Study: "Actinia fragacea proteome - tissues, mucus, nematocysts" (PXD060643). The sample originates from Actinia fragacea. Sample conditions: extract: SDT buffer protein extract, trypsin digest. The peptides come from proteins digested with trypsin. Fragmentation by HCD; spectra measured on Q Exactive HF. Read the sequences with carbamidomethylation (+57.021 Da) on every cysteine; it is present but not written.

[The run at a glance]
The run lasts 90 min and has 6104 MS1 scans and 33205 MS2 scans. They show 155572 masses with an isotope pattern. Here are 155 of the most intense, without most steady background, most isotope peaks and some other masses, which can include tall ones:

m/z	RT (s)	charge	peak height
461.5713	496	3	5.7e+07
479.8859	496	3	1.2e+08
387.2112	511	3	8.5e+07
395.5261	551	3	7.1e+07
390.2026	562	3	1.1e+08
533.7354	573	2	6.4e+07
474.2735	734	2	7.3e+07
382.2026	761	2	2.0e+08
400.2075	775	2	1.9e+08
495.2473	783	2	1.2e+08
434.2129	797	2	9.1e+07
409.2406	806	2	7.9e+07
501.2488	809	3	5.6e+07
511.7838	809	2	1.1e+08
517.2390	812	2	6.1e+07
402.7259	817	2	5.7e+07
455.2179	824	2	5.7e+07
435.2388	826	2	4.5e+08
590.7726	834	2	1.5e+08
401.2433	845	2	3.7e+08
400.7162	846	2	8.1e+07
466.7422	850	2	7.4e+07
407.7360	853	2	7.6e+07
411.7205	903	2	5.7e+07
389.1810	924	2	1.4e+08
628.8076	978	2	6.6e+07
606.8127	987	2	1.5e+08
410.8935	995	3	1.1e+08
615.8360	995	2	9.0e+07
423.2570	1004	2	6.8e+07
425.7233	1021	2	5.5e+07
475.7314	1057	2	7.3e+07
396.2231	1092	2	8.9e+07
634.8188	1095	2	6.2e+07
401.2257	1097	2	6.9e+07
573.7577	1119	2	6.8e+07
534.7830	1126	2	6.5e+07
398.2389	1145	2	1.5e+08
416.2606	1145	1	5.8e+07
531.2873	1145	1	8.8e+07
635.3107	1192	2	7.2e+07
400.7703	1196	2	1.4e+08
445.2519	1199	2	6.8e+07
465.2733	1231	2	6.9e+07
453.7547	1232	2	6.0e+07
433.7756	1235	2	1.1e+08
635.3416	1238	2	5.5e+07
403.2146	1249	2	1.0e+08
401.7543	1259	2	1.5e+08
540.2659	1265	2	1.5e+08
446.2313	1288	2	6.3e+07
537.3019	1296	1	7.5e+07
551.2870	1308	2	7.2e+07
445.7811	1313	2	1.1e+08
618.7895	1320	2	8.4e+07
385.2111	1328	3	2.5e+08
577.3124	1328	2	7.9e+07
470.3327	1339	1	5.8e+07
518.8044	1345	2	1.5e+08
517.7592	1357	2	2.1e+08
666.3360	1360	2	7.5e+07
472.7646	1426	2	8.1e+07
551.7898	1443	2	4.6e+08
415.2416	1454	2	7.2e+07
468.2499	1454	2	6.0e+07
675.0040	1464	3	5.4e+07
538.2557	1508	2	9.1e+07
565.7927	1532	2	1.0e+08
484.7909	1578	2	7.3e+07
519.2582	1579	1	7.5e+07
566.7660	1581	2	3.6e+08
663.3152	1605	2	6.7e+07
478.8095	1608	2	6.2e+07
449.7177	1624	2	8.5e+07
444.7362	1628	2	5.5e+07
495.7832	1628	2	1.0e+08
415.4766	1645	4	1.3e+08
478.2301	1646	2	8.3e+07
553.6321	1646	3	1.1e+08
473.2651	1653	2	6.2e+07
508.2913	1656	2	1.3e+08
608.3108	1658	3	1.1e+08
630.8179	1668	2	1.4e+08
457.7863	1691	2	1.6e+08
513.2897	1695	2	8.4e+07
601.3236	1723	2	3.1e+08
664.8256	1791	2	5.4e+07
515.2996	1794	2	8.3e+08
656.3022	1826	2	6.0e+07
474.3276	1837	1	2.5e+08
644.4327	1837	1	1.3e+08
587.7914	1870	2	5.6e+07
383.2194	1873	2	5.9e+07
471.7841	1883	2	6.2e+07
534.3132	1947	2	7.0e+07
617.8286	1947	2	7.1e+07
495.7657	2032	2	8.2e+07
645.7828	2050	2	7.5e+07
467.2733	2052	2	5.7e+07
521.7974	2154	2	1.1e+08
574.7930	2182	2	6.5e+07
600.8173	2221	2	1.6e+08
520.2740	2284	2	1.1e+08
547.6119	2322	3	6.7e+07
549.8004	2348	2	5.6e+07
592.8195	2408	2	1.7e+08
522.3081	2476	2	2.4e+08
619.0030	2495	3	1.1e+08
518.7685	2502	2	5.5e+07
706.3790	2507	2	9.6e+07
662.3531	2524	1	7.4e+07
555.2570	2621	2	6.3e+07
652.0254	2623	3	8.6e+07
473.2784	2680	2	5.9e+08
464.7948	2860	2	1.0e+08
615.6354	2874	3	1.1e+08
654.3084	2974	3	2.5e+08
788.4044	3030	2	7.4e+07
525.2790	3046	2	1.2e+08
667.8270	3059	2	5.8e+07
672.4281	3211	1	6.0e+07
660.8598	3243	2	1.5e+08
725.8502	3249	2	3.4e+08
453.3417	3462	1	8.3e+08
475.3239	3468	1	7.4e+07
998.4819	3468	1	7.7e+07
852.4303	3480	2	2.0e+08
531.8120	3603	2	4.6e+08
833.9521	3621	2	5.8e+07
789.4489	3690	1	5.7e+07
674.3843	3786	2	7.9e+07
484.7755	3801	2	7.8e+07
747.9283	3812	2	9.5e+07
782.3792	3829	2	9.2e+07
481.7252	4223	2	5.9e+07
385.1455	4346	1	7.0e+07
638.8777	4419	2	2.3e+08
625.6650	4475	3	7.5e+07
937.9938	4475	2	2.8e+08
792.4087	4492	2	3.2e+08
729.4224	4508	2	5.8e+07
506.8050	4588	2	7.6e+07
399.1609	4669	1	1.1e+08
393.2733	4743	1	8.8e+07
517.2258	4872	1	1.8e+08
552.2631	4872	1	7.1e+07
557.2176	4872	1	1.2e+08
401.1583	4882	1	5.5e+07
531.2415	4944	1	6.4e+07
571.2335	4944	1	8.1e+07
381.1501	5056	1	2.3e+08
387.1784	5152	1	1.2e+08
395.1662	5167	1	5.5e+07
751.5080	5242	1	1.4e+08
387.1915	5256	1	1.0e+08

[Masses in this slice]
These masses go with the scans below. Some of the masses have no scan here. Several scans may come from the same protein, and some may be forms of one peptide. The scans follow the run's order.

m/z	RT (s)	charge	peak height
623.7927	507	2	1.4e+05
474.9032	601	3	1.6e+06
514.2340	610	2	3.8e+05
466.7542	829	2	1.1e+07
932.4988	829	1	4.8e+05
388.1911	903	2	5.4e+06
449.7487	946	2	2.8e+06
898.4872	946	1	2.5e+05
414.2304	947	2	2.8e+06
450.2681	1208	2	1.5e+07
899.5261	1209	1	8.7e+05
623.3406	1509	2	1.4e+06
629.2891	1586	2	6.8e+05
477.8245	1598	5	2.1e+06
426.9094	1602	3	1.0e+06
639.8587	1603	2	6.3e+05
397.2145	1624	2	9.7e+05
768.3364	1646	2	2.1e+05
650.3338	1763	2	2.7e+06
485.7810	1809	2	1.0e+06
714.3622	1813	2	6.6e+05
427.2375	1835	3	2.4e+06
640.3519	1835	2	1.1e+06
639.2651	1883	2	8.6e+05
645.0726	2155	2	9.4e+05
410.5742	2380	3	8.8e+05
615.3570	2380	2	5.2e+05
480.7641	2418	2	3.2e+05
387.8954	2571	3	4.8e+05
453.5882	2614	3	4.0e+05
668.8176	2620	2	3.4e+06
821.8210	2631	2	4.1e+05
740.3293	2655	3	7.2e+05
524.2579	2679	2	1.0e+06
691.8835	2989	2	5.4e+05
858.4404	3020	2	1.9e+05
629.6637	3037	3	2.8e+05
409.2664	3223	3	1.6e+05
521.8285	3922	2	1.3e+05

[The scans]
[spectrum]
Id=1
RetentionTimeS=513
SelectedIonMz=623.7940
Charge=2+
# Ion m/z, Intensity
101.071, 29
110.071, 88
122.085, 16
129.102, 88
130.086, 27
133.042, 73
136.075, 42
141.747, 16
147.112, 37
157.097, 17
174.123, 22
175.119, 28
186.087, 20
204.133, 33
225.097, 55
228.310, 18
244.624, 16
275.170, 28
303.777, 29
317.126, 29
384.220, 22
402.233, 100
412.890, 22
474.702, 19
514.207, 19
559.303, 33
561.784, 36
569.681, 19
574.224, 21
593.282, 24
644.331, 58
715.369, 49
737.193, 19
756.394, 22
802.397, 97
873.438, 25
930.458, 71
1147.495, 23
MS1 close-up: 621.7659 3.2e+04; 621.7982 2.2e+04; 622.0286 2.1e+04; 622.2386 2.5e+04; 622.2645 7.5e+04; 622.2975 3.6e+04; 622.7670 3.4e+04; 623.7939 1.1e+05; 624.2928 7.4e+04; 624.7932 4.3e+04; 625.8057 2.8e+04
Annotation:
mz,ion
147.112,y1 +K
204.133,y2 +G
402.233,y4 +PT
644.331,y7 +GGQ
715.369,y8 +A
802.397,y9 +S
873.438,y10 +A
930.458,y11 +G
157.097,b2 +VG
317.126,b3 +C
130.086,y1-17
384.220,y4-18
514.207,b6-18
129.102,a2
186.087,int. GQ
101.071,imm Q
133.042,imm C(cam)
Peptide call: VGCGASAGGQPTGK
How sure: very strong, 99%

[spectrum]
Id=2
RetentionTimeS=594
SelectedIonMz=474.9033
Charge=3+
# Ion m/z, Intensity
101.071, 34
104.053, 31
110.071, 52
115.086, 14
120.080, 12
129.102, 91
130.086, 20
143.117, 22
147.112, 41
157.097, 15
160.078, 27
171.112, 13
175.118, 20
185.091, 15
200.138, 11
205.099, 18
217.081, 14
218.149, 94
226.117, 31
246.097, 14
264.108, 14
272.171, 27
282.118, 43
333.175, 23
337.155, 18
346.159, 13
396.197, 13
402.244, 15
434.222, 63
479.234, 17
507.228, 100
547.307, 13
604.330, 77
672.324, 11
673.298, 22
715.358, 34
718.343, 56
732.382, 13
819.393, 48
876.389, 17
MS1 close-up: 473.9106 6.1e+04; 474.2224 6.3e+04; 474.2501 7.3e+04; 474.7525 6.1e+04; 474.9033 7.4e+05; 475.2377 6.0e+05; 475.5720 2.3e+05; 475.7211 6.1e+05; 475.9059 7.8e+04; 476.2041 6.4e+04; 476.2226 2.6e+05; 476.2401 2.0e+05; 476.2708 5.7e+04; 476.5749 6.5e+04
Annotation:
mz,ion
147.112,y1 +K
218.149,y2 +A
333.175,y3 +D
434.222,y4 +T
547.307,y5 +I
604.330,y6 +G
732.382,y7 +Q
282.118,b3 +GSH
507.228,b5 +PQ
346.159,b7^2 +PS
876.389,b9 +QG
129.102,y1-18
130.086,y1-17
200.138,y2-18
715.358,y7-17
264.108,b3-18
673.298,b7-18
337.155,b7-18^2
479.234,a5
143.117,int. GI-28
157.097,int. PS-28
171.112,int. GI
185.091,int. PS
217.081,int. TD
226.117,int. PQ
101.071,imm Q
110.071,imm H
Peptide call: GSHPQPSQGITDAK
How sure: very strong, 99%

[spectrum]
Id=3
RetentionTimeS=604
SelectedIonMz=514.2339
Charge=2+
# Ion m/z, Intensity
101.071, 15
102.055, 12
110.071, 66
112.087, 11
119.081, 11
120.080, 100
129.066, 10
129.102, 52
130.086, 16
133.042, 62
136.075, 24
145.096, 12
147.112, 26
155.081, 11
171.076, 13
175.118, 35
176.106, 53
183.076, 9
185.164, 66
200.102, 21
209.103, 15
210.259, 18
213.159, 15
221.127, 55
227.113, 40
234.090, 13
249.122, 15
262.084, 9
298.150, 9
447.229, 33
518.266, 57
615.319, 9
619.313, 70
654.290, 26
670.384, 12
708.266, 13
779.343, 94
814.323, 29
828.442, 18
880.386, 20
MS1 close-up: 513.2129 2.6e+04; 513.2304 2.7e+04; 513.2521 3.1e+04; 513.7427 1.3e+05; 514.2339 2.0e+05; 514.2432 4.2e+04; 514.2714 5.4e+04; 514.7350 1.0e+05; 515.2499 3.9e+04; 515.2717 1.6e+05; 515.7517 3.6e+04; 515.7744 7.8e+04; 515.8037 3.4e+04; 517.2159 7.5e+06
Annotation:
mz,ion
175.118,y1 +R
447.229,y4 +ANS
518.266,y5 +A
619.313,y6 +T
779.343,y7 +C
880.386,y8 +T
249.122,b2 +FT
221.127,a2
112.087,imm R-17
120.080,imm F
133.042,imm C(cam)
Peptide call: FTCTAANSR
How sure: very strong, 99%

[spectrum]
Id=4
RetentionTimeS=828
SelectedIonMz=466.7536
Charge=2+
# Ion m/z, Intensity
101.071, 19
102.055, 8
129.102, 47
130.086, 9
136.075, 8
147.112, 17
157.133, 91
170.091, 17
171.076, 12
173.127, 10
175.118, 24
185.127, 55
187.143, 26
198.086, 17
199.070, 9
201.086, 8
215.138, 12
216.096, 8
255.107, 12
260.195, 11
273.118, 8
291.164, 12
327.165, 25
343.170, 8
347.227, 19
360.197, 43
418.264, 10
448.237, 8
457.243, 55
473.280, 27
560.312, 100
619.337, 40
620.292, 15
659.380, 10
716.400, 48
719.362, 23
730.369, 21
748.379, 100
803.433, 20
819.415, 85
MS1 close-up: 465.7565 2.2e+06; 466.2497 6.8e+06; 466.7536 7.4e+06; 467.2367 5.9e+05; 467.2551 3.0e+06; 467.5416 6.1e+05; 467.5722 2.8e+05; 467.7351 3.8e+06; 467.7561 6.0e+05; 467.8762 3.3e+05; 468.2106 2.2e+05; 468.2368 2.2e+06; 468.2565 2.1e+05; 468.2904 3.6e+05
Annotation:
mz,ion
175.118,y1 +R
360.197,y3 +GQ
473.280,y4 +I
560.312,y5 +S
659.380,y6 +V
716.400,y7 +G
803.433,y8 +S
216.096,b2 +QS
273.118,b3 +G
343.170,y3-17
198.086,b2-18
199.070,b2-17
255.107,b3-18
101.071,a1
457.243,p-18^2
Peptide call: QSGVSIGQR via the M+1 peak
How sure: very strong, 99%

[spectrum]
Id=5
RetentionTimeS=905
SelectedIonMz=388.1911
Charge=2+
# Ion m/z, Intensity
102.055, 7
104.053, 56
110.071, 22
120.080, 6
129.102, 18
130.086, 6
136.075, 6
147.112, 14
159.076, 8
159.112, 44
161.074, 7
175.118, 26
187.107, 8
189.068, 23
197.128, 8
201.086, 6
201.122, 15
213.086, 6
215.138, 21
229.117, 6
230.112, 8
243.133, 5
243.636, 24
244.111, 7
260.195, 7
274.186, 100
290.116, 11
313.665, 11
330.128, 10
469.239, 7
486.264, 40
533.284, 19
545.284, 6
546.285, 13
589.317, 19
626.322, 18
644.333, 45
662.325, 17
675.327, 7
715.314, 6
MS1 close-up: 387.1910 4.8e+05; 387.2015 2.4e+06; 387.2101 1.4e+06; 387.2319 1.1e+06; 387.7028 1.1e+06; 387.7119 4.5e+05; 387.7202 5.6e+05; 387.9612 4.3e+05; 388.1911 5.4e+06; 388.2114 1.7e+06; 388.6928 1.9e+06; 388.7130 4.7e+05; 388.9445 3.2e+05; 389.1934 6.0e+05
Annotation:
mz,ion
175.118,y1 +R
274.186,y2 +V
486.264,y4 +PD
243.636,y4^2
644.333,y6 +GT
189.068,b2 +MG
290.116,b3 +T
469.239,y4-17
626.322,y6-18
313.665,y6-18^2
161.074,a2
159.076,int. GT
213.086,int. PD
104.053,imm M
Peptide call: MGTPDVR
How sure: strong, 95%

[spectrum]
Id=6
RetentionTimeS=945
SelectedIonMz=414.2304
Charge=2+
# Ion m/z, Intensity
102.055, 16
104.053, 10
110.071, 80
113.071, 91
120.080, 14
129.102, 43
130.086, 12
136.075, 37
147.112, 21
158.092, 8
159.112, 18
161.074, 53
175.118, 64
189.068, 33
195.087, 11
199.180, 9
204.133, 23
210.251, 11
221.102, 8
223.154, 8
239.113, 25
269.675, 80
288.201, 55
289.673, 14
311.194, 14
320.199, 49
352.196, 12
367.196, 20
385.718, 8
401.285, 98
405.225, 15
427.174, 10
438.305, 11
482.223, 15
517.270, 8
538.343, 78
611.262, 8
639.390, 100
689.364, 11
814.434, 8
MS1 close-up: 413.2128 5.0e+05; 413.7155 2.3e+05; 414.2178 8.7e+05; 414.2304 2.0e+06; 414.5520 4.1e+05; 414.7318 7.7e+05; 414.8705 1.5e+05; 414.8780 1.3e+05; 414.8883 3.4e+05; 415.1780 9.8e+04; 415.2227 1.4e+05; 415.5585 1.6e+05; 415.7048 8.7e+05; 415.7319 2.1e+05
Annotation:
mz,ion
175.118,y1 +R
288.201,y2 +L
401.285,y3 +I
538.343,y4 +H
269.675,y4^2
639.390,y5 +T
320.199,y5^2
385.718,y6^2 +M
189.068,b2 +GM
427.174,b4 +TH
158.092,y1-17
311.194,y5-18^2
161.074,a2
405.225,p-18^2
221.102,int. TH-18
239.113,int. TH
352.196,int. THI
104.053,imm M
110.071,imm H
Peptide call: GMTHILR
How sure: very strong, 99%

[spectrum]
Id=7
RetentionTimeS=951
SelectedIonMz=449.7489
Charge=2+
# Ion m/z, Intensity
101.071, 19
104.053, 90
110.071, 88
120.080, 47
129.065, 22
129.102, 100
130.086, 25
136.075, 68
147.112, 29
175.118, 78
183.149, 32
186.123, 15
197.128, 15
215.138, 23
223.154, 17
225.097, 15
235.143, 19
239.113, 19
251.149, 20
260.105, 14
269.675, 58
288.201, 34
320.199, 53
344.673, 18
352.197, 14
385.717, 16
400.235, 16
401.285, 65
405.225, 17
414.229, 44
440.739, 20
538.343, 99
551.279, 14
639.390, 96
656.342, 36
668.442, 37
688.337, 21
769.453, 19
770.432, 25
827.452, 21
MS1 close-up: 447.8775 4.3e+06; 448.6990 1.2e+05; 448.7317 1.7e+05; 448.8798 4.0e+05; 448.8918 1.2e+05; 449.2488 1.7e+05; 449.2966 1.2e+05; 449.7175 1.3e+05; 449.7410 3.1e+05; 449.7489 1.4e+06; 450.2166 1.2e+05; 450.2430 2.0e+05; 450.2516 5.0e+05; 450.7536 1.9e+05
Against scan 6, this peptide measures about 71.04 Da heavier. The two peak together, so the shorter may have broken off the longer in the ion source. The peaks in common include that scan's y1, y2, y3, y4, y4^2, y5, y5^2 and y6^2. Moved by the same mass: that scan's b2 to 260.105 (b3 here).
Annotation:
mz,ion
175.118,y1 +R
288.201,y2 +L
401.285,y3 +I
538.343,y4 +H
269.675,y4^2
639.390,y5 +T
320.199,y5^2
770.432,y6 +M
385.717,y6^2
827.452,y7 +G
414.229,y7^2
129.065,b2 +AG
260.105,b3 +M
405.225,y7-18^2
101.071,a2
440.739,p-18^2
223.154,int. HI-28
239.113,int. TH
251.149,int. HI
352.197,int. THI
104.053,imm M
110.071,imm H
Peptide call: AGMTHILR
How sure: very strong, 99%

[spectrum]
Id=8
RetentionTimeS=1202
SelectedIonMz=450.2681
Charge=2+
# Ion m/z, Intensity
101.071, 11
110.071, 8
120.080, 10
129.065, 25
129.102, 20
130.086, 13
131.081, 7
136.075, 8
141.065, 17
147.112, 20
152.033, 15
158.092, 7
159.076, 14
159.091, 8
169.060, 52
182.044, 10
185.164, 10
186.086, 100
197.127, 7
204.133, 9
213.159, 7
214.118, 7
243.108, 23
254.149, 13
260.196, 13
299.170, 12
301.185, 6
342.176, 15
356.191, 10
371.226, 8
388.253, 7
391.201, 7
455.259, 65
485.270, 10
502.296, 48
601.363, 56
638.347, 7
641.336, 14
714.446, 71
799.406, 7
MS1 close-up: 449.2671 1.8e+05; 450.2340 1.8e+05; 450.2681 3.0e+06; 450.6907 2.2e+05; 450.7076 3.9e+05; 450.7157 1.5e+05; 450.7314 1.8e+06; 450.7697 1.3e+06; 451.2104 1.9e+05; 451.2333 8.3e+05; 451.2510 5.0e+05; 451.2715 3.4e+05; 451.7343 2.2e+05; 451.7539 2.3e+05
Annotation:
mz,ion
147.112,y1 +K
260.196,y2 +I
388.253,y3 +Q
502.296,y4 +N
601.363,y5 +V
301.185,y5^2
714.446,y6 +I
186.086,b2 +QG
299.170,b3 +I
129.102,y1-18
130.086,y1-17
371.226,y3-17
485.270,y4-17
169.060,b2-17
101.071,a1
158.092,a2
185.164,int. IV-28
213.159,int. IV
214.118,int. VN
243.108,int. NQ
342.176,int. VNQ
356.191,int. NQI
455.259,int. IVNQ
Peptide call: QGIVNQIK
How sure: strong, 95%

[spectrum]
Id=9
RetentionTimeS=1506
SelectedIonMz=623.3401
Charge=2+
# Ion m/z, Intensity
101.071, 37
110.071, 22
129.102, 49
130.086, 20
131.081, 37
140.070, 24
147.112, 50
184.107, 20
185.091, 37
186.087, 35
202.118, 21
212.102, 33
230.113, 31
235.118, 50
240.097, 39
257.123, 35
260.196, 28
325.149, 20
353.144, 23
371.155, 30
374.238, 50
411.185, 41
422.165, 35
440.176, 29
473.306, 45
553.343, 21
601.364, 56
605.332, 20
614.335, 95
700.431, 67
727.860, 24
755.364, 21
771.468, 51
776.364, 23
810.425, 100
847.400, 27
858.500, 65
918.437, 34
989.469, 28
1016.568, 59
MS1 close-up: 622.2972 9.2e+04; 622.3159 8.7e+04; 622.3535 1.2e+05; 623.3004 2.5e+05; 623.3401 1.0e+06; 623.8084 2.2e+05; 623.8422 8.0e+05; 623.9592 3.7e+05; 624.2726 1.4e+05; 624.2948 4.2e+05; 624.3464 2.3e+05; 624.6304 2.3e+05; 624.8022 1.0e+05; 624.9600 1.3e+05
Annotation:
mz,ion
147.112,y1 +K
260.196,y2 +L
374.238,y3 +N
473.306,y4 +V
601.364,y5 +Q
700.431,y6 +V
771.468,y7 +A
858.500,y8 +S
1016.568,y10 +GT
230.113,b2 +QT
129.102,y1-18
130.086,y1-17
212.102,b2-18
371.155,b4-17
755.364,b8-18
101.071,a1
202.118,a2
614.335,p-18^2
Peptide call: QTGTSAVQVNLK
How sure: very strong, 99%

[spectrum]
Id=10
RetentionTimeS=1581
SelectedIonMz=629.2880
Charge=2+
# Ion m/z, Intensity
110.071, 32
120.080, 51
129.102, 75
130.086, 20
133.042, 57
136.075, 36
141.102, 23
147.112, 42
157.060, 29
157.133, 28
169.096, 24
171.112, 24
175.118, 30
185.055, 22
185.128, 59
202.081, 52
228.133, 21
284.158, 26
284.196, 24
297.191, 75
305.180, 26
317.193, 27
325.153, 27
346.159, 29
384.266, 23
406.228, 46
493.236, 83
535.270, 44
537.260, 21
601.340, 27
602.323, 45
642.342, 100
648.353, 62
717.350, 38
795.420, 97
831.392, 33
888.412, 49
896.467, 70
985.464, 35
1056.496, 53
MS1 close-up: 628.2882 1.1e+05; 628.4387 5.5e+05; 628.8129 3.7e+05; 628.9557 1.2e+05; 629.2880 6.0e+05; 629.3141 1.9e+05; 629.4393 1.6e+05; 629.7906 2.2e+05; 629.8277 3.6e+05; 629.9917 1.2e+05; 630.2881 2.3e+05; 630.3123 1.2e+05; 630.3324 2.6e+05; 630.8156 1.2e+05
Annotation:
mz,ion
147.112,y1 +K
305.180,y3 +SA
406.228,y4 +T
535.270,y5 +E
648.353,y6 +L
795.420,y7 +F
896.467,y8 +T
1056.496,y9 +C
202.081,b2 +SN
129.102,y1-18
130.086,y1-17
185.055,b2-17
120.080,imm F
133.042,imm C(cam)
Peptide call: SNCTFLETSAK
How sure: very strong, 99%

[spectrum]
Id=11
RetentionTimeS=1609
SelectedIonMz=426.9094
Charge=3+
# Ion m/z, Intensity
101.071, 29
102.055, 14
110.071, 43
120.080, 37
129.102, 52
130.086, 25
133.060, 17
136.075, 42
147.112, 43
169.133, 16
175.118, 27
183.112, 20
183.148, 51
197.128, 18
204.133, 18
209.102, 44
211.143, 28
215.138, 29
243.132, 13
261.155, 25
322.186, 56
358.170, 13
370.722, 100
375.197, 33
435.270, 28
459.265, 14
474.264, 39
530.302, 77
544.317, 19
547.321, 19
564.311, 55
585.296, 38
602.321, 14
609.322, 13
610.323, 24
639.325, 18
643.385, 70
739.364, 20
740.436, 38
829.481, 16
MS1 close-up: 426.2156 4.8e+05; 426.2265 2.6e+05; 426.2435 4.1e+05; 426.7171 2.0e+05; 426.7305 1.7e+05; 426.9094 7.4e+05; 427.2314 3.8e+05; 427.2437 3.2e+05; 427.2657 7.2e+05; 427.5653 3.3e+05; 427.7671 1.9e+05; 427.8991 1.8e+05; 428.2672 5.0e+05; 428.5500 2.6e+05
Annotation:
mz,ion
147.112,y1 +K
204.133,y2 +G
261.155,y3 +G
375.197,y4 +N
474.264,y5 +V
602.321,y6 +Q
209.102,b2 +AH
322.186,b3 +I
435.270,b4 +I
564.311,b5 +E
129.102,y1-18
130.086,y1-17
358.170,y4-17
585.296,y6-17
101.071,imm Q
102.055,imm E
110.071,imm H
Peptide call: AHIIEIQVNGGK
How sure: very strong, 99%

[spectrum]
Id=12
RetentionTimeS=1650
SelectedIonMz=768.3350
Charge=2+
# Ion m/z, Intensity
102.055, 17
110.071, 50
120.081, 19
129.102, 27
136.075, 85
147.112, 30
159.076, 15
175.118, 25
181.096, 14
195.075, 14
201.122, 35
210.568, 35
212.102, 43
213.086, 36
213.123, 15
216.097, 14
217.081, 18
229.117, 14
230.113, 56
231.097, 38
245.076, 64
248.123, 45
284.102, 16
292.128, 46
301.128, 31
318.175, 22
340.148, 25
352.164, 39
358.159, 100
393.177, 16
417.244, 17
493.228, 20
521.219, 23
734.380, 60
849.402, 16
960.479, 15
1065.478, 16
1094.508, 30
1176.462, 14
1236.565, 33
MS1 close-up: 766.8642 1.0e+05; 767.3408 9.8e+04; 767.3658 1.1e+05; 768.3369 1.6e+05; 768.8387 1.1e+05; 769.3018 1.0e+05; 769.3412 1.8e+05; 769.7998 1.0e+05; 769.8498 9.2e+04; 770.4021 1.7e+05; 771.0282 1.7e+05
Annotation: no ion series assigned
Peptide call: unassigned

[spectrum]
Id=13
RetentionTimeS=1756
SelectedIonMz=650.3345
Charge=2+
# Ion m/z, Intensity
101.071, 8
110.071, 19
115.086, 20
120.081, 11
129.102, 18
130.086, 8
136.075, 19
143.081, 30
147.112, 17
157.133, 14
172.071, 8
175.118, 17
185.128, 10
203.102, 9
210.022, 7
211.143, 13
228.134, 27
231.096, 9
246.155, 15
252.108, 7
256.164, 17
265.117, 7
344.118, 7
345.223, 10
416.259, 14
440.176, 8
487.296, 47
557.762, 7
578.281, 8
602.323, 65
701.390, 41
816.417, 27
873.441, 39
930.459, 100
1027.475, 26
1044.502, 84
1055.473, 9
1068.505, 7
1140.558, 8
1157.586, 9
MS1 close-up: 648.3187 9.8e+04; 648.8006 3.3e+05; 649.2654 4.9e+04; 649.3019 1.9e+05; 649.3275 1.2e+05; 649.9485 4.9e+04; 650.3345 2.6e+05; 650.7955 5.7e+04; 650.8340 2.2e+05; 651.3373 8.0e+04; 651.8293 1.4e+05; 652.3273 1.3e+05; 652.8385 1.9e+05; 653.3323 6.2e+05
Annotation:
mz,ion
175.118,y1 +R
246.155,y2 +A
345.223,y3 +V
416.259,y4 +A
487.296,y5 +A
602.323,y6 +D
701.390,y7 +V
816.417,y8 +D
873.441,y9 +G
930.459,y10 +G
1044.502,y11 +N
1157.586,y12 +L
143.081,b2 +AA
256.164,b3 +L
1027.475,y11-17
1140.558,y12-17
115.086,a2
157.133,int. AL-28
172.071,int. NG
185.128,int. AL
228.134,int. LN
344.118,int. NGGD
Peptide call: AALNGGDVDAAVAR
How sure: very strong, 99%

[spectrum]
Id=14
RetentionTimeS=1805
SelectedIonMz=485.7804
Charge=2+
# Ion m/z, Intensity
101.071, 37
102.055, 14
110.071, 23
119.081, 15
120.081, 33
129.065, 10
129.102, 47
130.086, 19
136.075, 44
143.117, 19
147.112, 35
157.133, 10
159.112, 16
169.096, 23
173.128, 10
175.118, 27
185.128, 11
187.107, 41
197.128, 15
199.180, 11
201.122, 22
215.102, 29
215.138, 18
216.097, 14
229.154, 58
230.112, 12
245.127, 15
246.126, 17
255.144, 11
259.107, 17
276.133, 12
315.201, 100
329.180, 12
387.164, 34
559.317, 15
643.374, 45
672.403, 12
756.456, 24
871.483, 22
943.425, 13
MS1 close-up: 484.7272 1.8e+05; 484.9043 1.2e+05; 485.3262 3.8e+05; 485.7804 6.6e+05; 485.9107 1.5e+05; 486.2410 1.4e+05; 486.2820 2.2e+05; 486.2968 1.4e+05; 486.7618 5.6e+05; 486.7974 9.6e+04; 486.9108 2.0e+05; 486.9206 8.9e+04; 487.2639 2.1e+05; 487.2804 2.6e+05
Annotation:
mz,ion
147.112,y1 +K
871.483,y9
187.107,b2 +VS
329.180,b4 +AA
129.102,y1-18
130.086,y1-17
229.154,y2-17
169.096,b2-18
159.112,a2
230.112,int. SAA
Peptide call: VSAADLPAVK
How sure: moderate, 75%

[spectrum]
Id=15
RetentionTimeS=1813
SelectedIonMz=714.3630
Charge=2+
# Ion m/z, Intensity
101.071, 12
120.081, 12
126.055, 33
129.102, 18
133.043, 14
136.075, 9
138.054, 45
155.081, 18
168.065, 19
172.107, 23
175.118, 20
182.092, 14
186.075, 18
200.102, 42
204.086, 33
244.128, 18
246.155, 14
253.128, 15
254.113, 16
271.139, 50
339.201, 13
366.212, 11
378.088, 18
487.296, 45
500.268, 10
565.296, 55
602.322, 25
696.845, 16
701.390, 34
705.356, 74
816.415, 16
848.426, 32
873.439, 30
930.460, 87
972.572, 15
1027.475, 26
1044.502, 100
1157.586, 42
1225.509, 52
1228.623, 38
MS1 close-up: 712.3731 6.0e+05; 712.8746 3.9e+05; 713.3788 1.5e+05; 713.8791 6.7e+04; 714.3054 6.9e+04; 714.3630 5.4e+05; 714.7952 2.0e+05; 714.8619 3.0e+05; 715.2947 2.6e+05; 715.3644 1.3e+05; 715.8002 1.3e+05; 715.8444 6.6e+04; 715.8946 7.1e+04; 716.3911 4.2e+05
Compared with scan 13, this peptide measures about 128.06 Da heavier. The peaks in common include that scan's y5, y6, y7, y8, y9, y10, y11 and y12. Moved by the same mass: scan 13's b2 to 271.139 (b3 here).
Annotation:
mz,ion
175.118,y1 +R
246.155,y2 +A
487.296,y5 +AAV
602.322,y6 +D
701.390,y7 +V
816.415,y8 +D
873.439,y9 +G
930.460,y10 +G
1044.502,y11 +N
1157.586,y12 +L
1228.623,y13 +A
200.102,b2 +QA
271.139,b3 +A
1027.475,y11-17
182.092,b2-18
253.128,b3-18
254.113,b3-17
366.212,b4-18
101.071,a1
172.107,a2
705.356,p-18^2
Peptide call: QAALNGGDVDAAVAR
How sure: very strong, 99%

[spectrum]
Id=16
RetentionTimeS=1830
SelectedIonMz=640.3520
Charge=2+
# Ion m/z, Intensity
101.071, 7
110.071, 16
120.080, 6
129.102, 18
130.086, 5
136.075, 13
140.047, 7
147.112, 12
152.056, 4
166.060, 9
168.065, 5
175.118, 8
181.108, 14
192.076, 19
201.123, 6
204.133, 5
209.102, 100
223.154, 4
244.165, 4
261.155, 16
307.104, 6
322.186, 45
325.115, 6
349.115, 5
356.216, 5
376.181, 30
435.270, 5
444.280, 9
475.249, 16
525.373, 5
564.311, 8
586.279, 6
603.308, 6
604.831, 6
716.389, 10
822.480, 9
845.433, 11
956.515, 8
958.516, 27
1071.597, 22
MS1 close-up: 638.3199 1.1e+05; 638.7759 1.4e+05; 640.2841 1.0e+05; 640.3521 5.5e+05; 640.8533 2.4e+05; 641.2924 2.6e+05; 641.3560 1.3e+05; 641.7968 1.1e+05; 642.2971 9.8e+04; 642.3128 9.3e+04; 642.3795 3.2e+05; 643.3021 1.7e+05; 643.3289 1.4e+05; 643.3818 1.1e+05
Against scan 11, this peptide measures about 0.98 Da heavier. The peaks in common include scan 11's b2, b3, b4, b5, y1, y2 and y3. Moved by the same mass: that scan's y4 to 376.181, y5 to 475.249, y6 to 603.308.
Annotation:
mz,ion
147.112,y1 +K
204.133,y2 +G
261.155,y3 +G
376.181,y4 +N[Deamidated]
475.249,y5 +V
603.308,y6 +Q
716.389,y7 +I
845.433,y8 +E
958.516,y9 +I
1071.597,y10 +I
604.831,y11^2 +H
209.102,b2 +AH
322.186,b3 +I
435.270,b4 +I
564.311,b5 +E
129.102,y1-18
130.086,y1-17
586.279,y6-17
181.108,a2
356.216,int. IIE
101.071,imm Q
110.071,imm H
Peptide call: AHIIEIQVN[Deamidated]GGK
How sure: very strong, 99%

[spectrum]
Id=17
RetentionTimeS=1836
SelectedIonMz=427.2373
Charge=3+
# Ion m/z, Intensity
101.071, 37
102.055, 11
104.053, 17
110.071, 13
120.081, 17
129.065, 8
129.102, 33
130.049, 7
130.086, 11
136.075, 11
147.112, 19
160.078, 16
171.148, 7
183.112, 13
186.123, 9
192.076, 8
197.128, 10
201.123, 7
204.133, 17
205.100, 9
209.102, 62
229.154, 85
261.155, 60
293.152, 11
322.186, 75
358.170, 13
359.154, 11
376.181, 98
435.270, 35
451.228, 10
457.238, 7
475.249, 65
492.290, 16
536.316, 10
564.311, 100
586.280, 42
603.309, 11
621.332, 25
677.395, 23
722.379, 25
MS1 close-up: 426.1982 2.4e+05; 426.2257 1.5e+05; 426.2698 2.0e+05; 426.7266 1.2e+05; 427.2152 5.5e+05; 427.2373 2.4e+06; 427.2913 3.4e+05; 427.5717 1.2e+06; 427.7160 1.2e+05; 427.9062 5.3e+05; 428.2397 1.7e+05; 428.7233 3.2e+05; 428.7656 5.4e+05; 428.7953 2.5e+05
Same neutral mass as scan 16, in a different charge state and at about the same time. The peaks in common include that scan's b4, b5, y1, y2, y3, y4, y5 and y6.
Annotation:
mz,ion
147.112,y1 +K
204.133,y2 +G
261.155,y3 +G
376.181,y4 +N[Deamidated]
475.249,y5 +V
603.309,y6 +Q
209.102,b2 +AH
322.186,b3 +I
435.270,b4 +I
564.311,b5 +E
677.395,b6 +I
129.102,y1-18
130.086,y1-17
186.123,y2-18
358.170,y4-18
359.154,y4-17
586.280,y6-17
536.316,a5
101.071,imm Q
102.055,imm E
110.071,imm H
Peptide call: AHIIEIQVN[Deamidated]GGK
How sure: very strong, 99%

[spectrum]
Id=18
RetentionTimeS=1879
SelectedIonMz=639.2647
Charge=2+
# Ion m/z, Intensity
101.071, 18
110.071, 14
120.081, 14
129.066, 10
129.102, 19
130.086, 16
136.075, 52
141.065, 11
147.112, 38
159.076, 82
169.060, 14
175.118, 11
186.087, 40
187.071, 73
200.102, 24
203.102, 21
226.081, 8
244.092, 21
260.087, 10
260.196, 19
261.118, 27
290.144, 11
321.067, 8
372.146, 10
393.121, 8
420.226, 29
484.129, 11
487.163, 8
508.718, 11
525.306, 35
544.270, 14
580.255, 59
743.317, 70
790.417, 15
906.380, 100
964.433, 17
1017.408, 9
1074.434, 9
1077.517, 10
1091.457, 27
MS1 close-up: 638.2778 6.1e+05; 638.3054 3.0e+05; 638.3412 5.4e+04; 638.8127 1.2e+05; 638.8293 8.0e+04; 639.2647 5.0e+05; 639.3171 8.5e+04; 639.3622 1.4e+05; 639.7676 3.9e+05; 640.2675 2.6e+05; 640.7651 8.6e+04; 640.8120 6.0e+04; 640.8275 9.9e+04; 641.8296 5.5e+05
Annotation:
mz,ion
147.112,y1 +K
260.196,y2 +I
420.226,y3 +C
580.255,y4 +C
743.317,y5 +Y
906.380,y6 +Y
1091.457,y8 +GQ
187.071,b2 +DA
244.092,b3 +G
372.146,b4 +Q
129.102,y1-18
130.086,y1-17
1017.408,y7-17
1074.434,y8-17
169.060,b2-18
226.081,b3-18
159.076,a2
129.066,int. AG
186.087,int. GQ
321.067,int. CC
484.129,int. YCC
487.163,int. YYC
101.071,imm Q
136.075,imm Y
Peptide call: DAGQYYCCIK
How sure: very strong, 99%

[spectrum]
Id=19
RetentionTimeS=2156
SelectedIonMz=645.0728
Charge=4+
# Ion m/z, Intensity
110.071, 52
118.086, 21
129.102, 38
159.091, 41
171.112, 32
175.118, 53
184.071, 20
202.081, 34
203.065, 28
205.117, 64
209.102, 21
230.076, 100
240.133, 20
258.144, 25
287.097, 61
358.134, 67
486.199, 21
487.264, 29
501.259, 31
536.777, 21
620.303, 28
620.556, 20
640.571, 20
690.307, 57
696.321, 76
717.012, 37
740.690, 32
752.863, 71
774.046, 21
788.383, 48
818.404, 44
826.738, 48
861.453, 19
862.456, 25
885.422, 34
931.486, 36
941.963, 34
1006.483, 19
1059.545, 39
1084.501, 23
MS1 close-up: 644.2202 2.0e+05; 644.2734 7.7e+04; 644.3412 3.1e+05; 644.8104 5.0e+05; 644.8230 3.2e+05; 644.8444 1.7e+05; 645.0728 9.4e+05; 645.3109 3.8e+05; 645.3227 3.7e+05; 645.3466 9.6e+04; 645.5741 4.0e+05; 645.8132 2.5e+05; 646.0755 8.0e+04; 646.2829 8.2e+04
Annotation:
mz,ion
175.118,y1 +R
696.321,y11^2
752.863,y12^2 +L
788.383,y13^2 +A
885.422,y15^2 +GH
941.963,y16^2 +I
1006.483,y17^2 +E
717.012,y18^3 +H
740.690,y19^3 +A
258.144,b3 +VGT
501.259,b10^2
536.777,b11^2 +A
240.133,b3-18
129.102,a2
171.112,int. VA
209.102,int. AH
110.071,imm H
Peptide call: VGTVAHEIGHALGFYHEQSRPDR via the M+1 peak
How sure: strong, 90%

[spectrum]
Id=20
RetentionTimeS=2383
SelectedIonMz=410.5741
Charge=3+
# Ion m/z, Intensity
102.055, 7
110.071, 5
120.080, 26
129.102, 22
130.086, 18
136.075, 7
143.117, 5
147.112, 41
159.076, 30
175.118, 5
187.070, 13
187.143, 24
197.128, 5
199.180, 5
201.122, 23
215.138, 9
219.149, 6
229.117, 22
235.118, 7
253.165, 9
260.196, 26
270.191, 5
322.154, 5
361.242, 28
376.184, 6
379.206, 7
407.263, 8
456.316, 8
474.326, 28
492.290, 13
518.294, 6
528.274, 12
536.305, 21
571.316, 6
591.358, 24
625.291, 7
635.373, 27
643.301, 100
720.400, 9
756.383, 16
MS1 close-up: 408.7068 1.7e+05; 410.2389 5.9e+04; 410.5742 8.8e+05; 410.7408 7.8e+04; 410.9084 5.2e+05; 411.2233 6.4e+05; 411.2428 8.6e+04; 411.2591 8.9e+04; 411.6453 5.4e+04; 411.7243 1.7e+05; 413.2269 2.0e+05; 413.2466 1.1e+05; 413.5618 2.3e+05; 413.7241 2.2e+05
Annotation:
mz,ion
147.112,y1 +K
260.196,y2 +L
361.242,y3 +T
474.326,y4 +L
270.191,b2 +LR
528.274,b4 +EE
643.301,b5 +D
322.154,b5^2
756.383,b6 +I
129.102,y1-18
130.086,y1-17
456.316,y4-18
253.165,b2-17
625.291,b5-18
187.143,int. LT-28
197.128,int. LT-18
201.122,int. DI-28
215.138,int. LT
229.117,int. DI
102.055,imm E
Peptide call: LREEDILTLK
How sure: very strong, 99%

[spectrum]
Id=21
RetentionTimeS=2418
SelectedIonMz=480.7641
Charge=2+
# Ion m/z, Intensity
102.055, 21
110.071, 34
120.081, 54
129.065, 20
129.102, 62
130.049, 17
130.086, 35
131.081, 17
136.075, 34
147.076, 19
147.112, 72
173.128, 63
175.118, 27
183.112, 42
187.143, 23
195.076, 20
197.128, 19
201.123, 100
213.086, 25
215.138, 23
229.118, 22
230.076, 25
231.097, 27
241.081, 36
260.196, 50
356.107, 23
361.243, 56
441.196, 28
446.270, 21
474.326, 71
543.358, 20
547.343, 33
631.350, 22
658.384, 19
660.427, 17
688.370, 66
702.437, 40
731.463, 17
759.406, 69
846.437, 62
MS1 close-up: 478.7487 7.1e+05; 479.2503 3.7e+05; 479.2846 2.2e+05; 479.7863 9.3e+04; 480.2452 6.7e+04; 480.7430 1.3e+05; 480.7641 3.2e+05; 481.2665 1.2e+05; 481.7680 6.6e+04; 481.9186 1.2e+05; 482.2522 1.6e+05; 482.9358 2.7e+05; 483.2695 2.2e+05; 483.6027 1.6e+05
Compared with scan 20, the neutral mass is about 269.19 Da lighter. The peaks in common include that scan's y1, y2, y3 and y4.
Annotation:
mz,ion
147.112,y1 +K
260.196,y2 +L
361.243,y3 +T
474.326,y4 +L
702.437,y6 +DI
129.102,y1-18
130.086,y1-17
241.081,b2-18
356.107,b3-18
102.055,a1
231.097,a2
Peptide call: EEDILTLK
How sure: strong, 95%

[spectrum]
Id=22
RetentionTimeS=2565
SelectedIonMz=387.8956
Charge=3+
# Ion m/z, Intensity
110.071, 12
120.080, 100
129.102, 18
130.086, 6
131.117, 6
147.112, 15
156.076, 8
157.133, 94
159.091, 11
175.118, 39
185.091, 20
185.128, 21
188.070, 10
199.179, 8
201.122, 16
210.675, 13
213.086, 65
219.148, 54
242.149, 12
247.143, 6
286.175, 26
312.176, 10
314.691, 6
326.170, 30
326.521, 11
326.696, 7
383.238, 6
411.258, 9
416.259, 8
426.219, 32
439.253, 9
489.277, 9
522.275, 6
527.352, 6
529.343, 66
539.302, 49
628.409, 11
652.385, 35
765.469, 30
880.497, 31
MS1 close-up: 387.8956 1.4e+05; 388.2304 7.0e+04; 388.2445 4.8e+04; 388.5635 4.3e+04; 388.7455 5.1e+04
Annotation:
mz,ion
175.118,y1 +R
312.176,y2 +H
426.219,y3 +N
539.302,y4 +I
652.385,y5 +I
326.696,y5^2
765.469,y6 +L
383.238,y6^2
880.497,y7 +D
489.277,y8^2 +P
326.521,y8^3
185.128,b2 +AL
522.275,y4-17
157.133,a2
185.091,int. PD-28
213.086,int. PD
326.170,int. LPD
439.253,int. LPDL
110.071,imm H
Peptide call: ALPDLIINHR
How sure: very strong, 99%

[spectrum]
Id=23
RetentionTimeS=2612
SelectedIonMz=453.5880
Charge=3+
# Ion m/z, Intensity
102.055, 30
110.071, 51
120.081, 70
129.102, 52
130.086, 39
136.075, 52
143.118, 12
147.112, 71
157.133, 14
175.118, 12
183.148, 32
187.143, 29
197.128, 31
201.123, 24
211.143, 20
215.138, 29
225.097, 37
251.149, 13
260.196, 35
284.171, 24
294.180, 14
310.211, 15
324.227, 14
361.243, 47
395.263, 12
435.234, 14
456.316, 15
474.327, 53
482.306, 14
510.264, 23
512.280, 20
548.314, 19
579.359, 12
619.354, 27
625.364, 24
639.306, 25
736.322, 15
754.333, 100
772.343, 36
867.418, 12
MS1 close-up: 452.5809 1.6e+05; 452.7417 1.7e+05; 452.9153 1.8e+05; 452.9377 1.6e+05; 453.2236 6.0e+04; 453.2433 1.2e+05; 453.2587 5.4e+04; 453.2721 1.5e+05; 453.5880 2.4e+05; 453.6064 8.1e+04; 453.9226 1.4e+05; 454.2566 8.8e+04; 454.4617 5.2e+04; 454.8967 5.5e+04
Against scan 20, the neutral mass is about 129.04 Da heavier. The peaks in common include scan 20's y1, y2, y3 and y4. Shifted by that mass: scan 20's b5 to 772.343 (b6 here).
Annotation:
mz,ion
147.112,y1 +K
260.196,y2 +L
361.243,y3 +T
474.327,y4 +L
772.343,b6
129.102,y1-18
130.086,y1-17
456.316,y4-18
510.264,b4-18
639.306,b5-18
754.333,b6-18
867.418,b7-18
102.055,a1
215.138,a2
Peptide call: ELREEDILTLK
How sure: very strong, 99%

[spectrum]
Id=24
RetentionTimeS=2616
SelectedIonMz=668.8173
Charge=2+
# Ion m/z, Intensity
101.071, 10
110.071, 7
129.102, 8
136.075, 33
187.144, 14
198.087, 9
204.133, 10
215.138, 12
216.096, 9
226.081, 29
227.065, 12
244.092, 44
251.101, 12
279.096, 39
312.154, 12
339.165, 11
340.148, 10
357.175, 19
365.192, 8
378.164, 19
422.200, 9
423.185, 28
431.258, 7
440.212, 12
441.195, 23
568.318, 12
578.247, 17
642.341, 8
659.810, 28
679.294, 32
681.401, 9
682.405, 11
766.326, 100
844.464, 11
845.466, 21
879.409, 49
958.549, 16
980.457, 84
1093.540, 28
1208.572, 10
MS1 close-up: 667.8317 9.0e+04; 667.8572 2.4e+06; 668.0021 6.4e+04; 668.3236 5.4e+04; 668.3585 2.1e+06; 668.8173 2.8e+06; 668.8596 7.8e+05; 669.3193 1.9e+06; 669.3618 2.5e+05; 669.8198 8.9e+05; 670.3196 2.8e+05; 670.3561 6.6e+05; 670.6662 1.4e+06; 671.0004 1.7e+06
Annotation:
mz,ion
578.247,y4
679.294,y5 +T
340.148,y5^2
766.326,y6 +S
879.409,y7 +L
440.212,y7^2
980.457,y8 +T
1093.540,y9 +I
1208.572,y10 +D
244.092,b2 +QD
357.175,b3 +I
226.081,b2-18
227.065,b2-17
339.165,b3-18
441.195,b4-17
101.071,a1
216.096,a2
659.810,p-18^2
187.144,int. IT-28
215.138,int. IT
Peptide call: QDITLSTGCWR
How sure: very strong, 99%

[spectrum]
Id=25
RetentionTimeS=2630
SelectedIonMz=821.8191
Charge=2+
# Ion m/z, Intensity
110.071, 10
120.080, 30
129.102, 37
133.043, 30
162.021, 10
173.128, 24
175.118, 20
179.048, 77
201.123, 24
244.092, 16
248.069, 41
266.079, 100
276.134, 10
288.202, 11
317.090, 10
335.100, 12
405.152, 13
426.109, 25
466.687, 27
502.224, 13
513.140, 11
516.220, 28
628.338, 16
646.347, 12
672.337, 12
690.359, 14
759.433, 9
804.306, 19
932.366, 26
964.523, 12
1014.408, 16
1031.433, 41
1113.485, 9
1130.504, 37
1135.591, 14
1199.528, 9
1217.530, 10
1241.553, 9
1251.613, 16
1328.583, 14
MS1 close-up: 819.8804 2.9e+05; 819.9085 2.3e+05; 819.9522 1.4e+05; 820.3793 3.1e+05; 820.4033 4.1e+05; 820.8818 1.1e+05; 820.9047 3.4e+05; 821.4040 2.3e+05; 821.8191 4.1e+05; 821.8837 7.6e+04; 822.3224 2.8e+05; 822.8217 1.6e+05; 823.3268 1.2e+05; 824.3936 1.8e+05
Annotation:
mz,ion
179.048,y1 +C
266.079,y2 +S
426.109,y3 +C
513.140,y4 +S
405.152,b3 +CPF
804.306,b6 +FDH
932.366,b7 +Q
466.687,b7^2
1031.433,b8 +V
516.220,b8^2
1130.504,b9 +V
1217.530,b10 +S
248.069,y2-18
1014.408,b8-17
1113.485,b9-17
1199.528,b10-18
133.043,a1
317.090,int. SCS-18
335.100,int. SCS
110.071,imm H
120.080,imm F
Peptide call: CPFFDHQVVSCSC
How sure: strong, 90%

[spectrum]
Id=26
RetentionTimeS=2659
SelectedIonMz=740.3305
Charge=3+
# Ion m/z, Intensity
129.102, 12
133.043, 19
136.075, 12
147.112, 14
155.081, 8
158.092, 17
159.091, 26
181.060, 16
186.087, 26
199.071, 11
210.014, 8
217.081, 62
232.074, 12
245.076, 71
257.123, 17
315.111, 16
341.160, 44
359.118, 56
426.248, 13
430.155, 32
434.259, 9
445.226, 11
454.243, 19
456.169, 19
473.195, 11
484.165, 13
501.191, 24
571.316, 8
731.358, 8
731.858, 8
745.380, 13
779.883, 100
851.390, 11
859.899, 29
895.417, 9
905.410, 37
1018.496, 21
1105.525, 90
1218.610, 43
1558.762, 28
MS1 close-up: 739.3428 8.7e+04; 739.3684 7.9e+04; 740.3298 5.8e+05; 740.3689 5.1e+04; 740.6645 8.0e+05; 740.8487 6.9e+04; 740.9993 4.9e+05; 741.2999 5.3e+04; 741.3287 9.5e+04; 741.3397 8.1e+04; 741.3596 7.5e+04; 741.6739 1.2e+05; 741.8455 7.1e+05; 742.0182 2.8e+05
Annotation: no ion series assigned
Peptide call: not identified

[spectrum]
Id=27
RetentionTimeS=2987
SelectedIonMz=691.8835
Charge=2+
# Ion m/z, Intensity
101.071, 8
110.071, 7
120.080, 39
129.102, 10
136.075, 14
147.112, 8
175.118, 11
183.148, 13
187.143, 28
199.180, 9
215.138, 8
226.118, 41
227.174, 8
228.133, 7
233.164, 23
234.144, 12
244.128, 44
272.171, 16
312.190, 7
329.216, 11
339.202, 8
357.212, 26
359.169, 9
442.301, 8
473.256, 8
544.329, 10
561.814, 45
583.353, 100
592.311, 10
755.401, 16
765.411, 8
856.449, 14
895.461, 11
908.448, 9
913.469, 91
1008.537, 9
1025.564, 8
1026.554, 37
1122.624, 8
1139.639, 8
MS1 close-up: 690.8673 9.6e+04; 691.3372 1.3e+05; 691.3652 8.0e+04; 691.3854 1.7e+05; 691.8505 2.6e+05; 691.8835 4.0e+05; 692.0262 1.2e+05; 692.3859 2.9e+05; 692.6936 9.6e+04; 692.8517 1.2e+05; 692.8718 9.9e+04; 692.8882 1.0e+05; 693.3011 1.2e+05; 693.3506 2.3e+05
Annotation:
mz,ion
175.118,y1 +R
272.171,y2 +P
583.353,y5 +PLT
755.401,y7 +GD
856.449,y8 +T
913.469,y9 +G
1026.554,y10 +L
1139.639,y11 +L
244.128,b3 +GSV
357.212,b4 +L
895.461,y9-18
1008.537,y10-18
561.814,y11-17^2
226.118,b3-18
339.202,b4-18
329.216,a4
187.143,int. LT-28
199.180,int. LL-28
215.138,int. LT
227.174,int. LL
312.190,int. PLT
Peptide call: GSVLLGTGDPLTPR
How sure: very strong, 99%

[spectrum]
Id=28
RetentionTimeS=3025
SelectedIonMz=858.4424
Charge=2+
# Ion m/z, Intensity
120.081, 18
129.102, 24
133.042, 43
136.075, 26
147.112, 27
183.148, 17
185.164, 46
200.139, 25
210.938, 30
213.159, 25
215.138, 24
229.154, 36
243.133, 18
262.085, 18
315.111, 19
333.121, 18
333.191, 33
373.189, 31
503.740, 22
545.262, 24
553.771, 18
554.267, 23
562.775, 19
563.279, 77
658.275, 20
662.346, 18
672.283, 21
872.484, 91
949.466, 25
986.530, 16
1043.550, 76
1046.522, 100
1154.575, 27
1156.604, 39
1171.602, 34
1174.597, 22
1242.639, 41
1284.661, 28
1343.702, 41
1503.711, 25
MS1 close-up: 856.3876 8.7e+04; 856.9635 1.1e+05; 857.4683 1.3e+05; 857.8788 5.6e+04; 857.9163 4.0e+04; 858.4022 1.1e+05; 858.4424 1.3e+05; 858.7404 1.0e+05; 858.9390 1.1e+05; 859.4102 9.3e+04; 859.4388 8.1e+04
Annotation:
mz,ion
147.112,y1 +K
333.191,y2 +W
563.279,y4 +TE
662.346,y5 +V
872.484,y7 +PL
986.530,y8 +N
1043.550,y9 +G
1171.602,y10 +Q
1242.639,y11 +A
1343.702,y12 +T
1503.711,y13 +C
213.159,b2 +LV
373.189,b3 +C
129.102,y1-18
545.262,y4-18
1154.575,y10-17
185.164,a2
262.085,int. CT
315.111,int. CTA-18
333.121,int. CTA
133.042,imm C(cam)
Peptide call: LVCTAQGNPLVTEWK
How sure: very strong, 99%

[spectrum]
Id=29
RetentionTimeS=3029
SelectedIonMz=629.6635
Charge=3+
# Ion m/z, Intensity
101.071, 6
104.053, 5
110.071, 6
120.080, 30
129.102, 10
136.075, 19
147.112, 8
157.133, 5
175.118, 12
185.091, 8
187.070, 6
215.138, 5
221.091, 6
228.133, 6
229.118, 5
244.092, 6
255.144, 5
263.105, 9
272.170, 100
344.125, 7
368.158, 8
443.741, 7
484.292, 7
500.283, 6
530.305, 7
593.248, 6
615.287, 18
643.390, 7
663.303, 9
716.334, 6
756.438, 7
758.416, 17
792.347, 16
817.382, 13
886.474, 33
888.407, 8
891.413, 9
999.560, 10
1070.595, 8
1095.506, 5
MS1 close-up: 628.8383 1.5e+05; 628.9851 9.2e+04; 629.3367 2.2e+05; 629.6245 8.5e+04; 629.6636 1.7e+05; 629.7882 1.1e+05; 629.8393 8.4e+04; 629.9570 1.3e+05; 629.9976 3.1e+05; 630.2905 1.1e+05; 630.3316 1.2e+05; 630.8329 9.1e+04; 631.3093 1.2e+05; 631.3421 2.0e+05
Annotation:
mz,ion
175.118,y1 +R
272.170,y2 +P
615.287,y5 +PMD
716.334,y6 +T
817.382,y7 +T
530.305,b4
643.390,b5 +L
758.416,b6 +D
886.474,b7 +Q
443.741,b7^2
999.560,b8 +L
500.283,b8^2
1070.595,b9 +A
255.144,y2-17
229.118,int. LD
244.092,int. DQ
344.125,int. PMD
101.071,imm Q
104.053,imm M
136.075,imm Y
Peptide call: RPLYLDQLATTPMDPR
How sure: very strong, 99%

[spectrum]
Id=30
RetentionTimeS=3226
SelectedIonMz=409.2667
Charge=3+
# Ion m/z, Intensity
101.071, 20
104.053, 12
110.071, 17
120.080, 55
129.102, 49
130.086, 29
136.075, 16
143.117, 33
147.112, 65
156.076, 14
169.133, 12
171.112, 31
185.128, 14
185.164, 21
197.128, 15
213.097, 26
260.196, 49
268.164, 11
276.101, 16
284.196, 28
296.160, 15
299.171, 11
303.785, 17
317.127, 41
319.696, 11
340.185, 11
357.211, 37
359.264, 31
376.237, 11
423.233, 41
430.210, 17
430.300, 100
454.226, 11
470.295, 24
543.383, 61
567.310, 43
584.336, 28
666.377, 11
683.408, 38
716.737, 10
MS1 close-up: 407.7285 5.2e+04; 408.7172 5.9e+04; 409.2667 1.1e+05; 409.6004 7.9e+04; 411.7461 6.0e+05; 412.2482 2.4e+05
Annotation: no ion series assigned
Peptide call: no reliable match

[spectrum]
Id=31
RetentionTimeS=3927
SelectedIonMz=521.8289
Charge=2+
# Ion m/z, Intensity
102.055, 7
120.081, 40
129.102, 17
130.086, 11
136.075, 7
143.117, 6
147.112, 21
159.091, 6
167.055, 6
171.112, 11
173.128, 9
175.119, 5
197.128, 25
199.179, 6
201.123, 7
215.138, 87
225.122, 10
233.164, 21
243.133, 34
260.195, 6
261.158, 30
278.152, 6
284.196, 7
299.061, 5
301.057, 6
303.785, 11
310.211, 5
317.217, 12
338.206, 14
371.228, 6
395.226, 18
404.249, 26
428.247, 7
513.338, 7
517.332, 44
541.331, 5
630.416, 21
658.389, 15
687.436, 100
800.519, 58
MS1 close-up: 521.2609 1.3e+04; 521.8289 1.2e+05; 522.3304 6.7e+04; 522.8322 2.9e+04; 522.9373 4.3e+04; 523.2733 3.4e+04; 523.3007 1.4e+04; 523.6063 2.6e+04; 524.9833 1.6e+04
Annotation:
mz,ion
147.112,y1 +K
260.195,y2 +I
317.217,y3 +G
404.249,y4 +S
517.332,y5 +L
630.416,y6 +L
687.436,y7 +G
800.519,y8 +L
243.133,b2 +EL
129.102,y1-18
130.086,y1-17
225.122,b2-18
338.206,b3-18
395.226,b4-18
102.055,a1
215.138,a2
143.117,int. LG-28
171.112,int. LG
173.128,int. LS-28
201.123,int. LS
284.196,int. LLG
371.228,int. GLLS
Peptide call: ELLGLLSGIK
How sure: very strong, 99%

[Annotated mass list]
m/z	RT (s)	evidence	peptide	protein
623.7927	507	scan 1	VGCGASAGGQPTGK	Uncharacterized protein LOC116289200 (A0A6P8HH91)
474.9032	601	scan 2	GSHPQPSQGITDAK	Pancreatic secretory granule membrane major glycoprotein GP2-like (A0A6P8IFQ9)
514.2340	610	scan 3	FTCTAANSR	Uncharacterized protein LOC116291831 (A0A6P8HGE9)
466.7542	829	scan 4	QSGVSIGQR via the M+1 peak	Metalloendopeptidase (A0A6P8IHZ4)
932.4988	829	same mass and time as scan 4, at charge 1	QSGVSIGQR via the M+1 peak	Metalloendopeptidase (A0A6P8IHZ4)
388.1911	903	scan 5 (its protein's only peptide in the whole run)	MGTPDVR	Large ribosomal subunit protein eL31 (A0A6P8J5Y1) (rests on one peptide)
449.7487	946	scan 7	AGMTHILR	60S ribosomal protein L3-like (A0A6P8HIE7)
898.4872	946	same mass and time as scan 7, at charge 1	AGMTHILR	60S ribosomal protein L3-like (A0A6P8HIE7)
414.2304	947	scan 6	GMTHILR	60S ribosomal protein L3-like (A0A6P8HIE7)
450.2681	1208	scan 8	QGIVNQIK	Uncharacterized protein LOC116289200 (A0A6P8HH91)
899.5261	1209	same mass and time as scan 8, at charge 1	QGIVNQIK	Uncharacterized protein LOC116289200 (A0A6P8HH91)
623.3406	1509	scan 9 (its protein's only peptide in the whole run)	QTGTSAVQVNLK	a variant or close relative of Uncharacterized protein LOC116303577 (A0A6P8IRY2) (rests on one peptide)
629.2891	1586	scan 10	SNCTFLETSAK	small monomeric GTPase (A0A6P8HVN5)
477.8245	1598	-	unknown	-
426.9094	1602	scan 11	AHIIEIQVNGGK	60S ribosomal protein L3-like (A0A6P8HIE7)
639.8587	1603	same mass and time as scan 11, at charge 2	AHIIEIQVNGGK	60S ribosomal protein L3-like (A0A6P8HIE7)
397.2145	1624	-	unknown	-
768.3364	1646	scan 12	unknown	-
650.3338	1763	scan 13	AALNGGDVDAAVAR	Metalloendopeptidase (A0A6P8IHZ4)
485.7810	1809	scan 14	VSAADLPAVK (uncertain)	Uncharacterized protein LOC116289200 (A0A6P8HH91), if the peptide is right
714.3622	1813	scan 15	QAALNGGDVDAAVAR	Metalloendopeptidase (A0A6P8IHZ4)
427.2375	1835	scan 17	AHIIEIQVN[Deamidated]GGK	60S ribosomal protein L3-like (A0A6P8HIE7)
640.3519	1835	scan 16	AHIIEIQVN[Deamidated]GGK	60S ribosomal protein L3-like (A0A6P8HIE7)
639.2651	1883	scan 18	DAGQYYCCIK	Uncharacterized protein LOC116290776 (A0A6P8HM64)
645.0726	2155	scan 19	VGTVAHEIGHALGFYHEQSRPDR via the M+1 peak	Metalloendopeptidase (A0A6P8IHZ4)
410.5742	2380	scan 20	LREEDILTLK	Uncharacterized protein LOC116304714 (A0A6P8ITV1)
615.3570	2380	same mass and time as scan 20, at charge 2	LREEDILTLK	Uncharacterized protein LOC116304714 (A0A6P8ITV1)
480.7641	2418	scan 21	EEDILTLK	Uncharacterized protein LOC116304714 (A0A6P8ITV1)
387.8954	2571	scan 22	ALPDLIINHR	Pancreatic secretory granule membrane major glycoprotein GP2-like (A0A6P8IFQ9)
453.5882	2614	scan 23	ELREEDILTLK	Uncharacterized protein LOC116304714 (A0A6P8ITV1)
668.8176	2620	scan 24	QDITLSTGCWR	Metalloendopeptidase (A0A6P8IHZ4)
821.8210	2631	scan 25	CPFFDHQVVSCSC	Macrophage scavenger receptor types I and II-like (A0A6P8HUD5)
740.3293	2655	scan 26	unknown	-
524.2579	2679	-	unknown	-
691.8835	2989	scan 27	GSVLLGTGDPLTPR	glutamate carboxypeptidase II (A0A6P8HIJ9)
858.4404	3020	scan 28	LVCTAQGNPLVTEWK	Uncharacterized protein LOC116290776 (A0A6P8HM64)
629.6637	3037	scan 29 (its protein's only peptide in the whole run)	RPLYLDQLATTPMDPR	cysteine desulfurase (A0A6P8IVF4) (rests on one peptide)
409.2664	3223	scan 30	unknown	-
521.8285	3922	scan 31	ELLGLLSGIK	Uncharacterized protein LOC116289200 (A0A6P8HH91)

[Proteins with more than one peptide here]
- Scans 1, 8 and 31: 3 peptides of Uncharacterized protein LOC116289200 (LOC116289200, A0A6P8HH91, Actinia tenebrosa). These scans cover residues 734-747, 1278-1287 and 4041-4048 of its 4459 residues. Scan 14 may belong here too.
- Scans 2 and 22: 2 peptides of Pancreatic secretory granule membrane major glycoprotein GP2-like (LOC116300795, A0A6P8IFQ9, Actinia tenebrosa). These scans cover residues 44-53 and 195-208 of its 255 residues.
- Scans 4, 13, 15, 19 and 24: 5 peptides of Metalloendopeptidase (LOC116301401, A0A6P8IHZ4, Actinia tenebrosa). These scans cover residues 46-60, 135-168 and 227-235 of its 315 residues.
- Scans 6, 7, 11, 16 and 17: 3 peptides of 60S ribosomal protein L3-like (LOC116289539, A0A6P8HIE7, Actinia tenebrosa). These scans cover residues 51-58 and 178-189 of its 406 residues.
- Scans 18 and 28: 2 peptides of Uncharacterized protein LOC116290776 (LOC116290776, A0A6P8HM64, Actinia tenebrosa). These scans cover residues 441-455 and 501-510 of its 571 residues.
- Scans 20, 21 and 23: 3 peptides of Uncharacterized protein LOC116304714 (LOC116304714, A0A6P8ITV1, Actinia tenebrosa). These scans cover residues 408-418 of its 453 residues.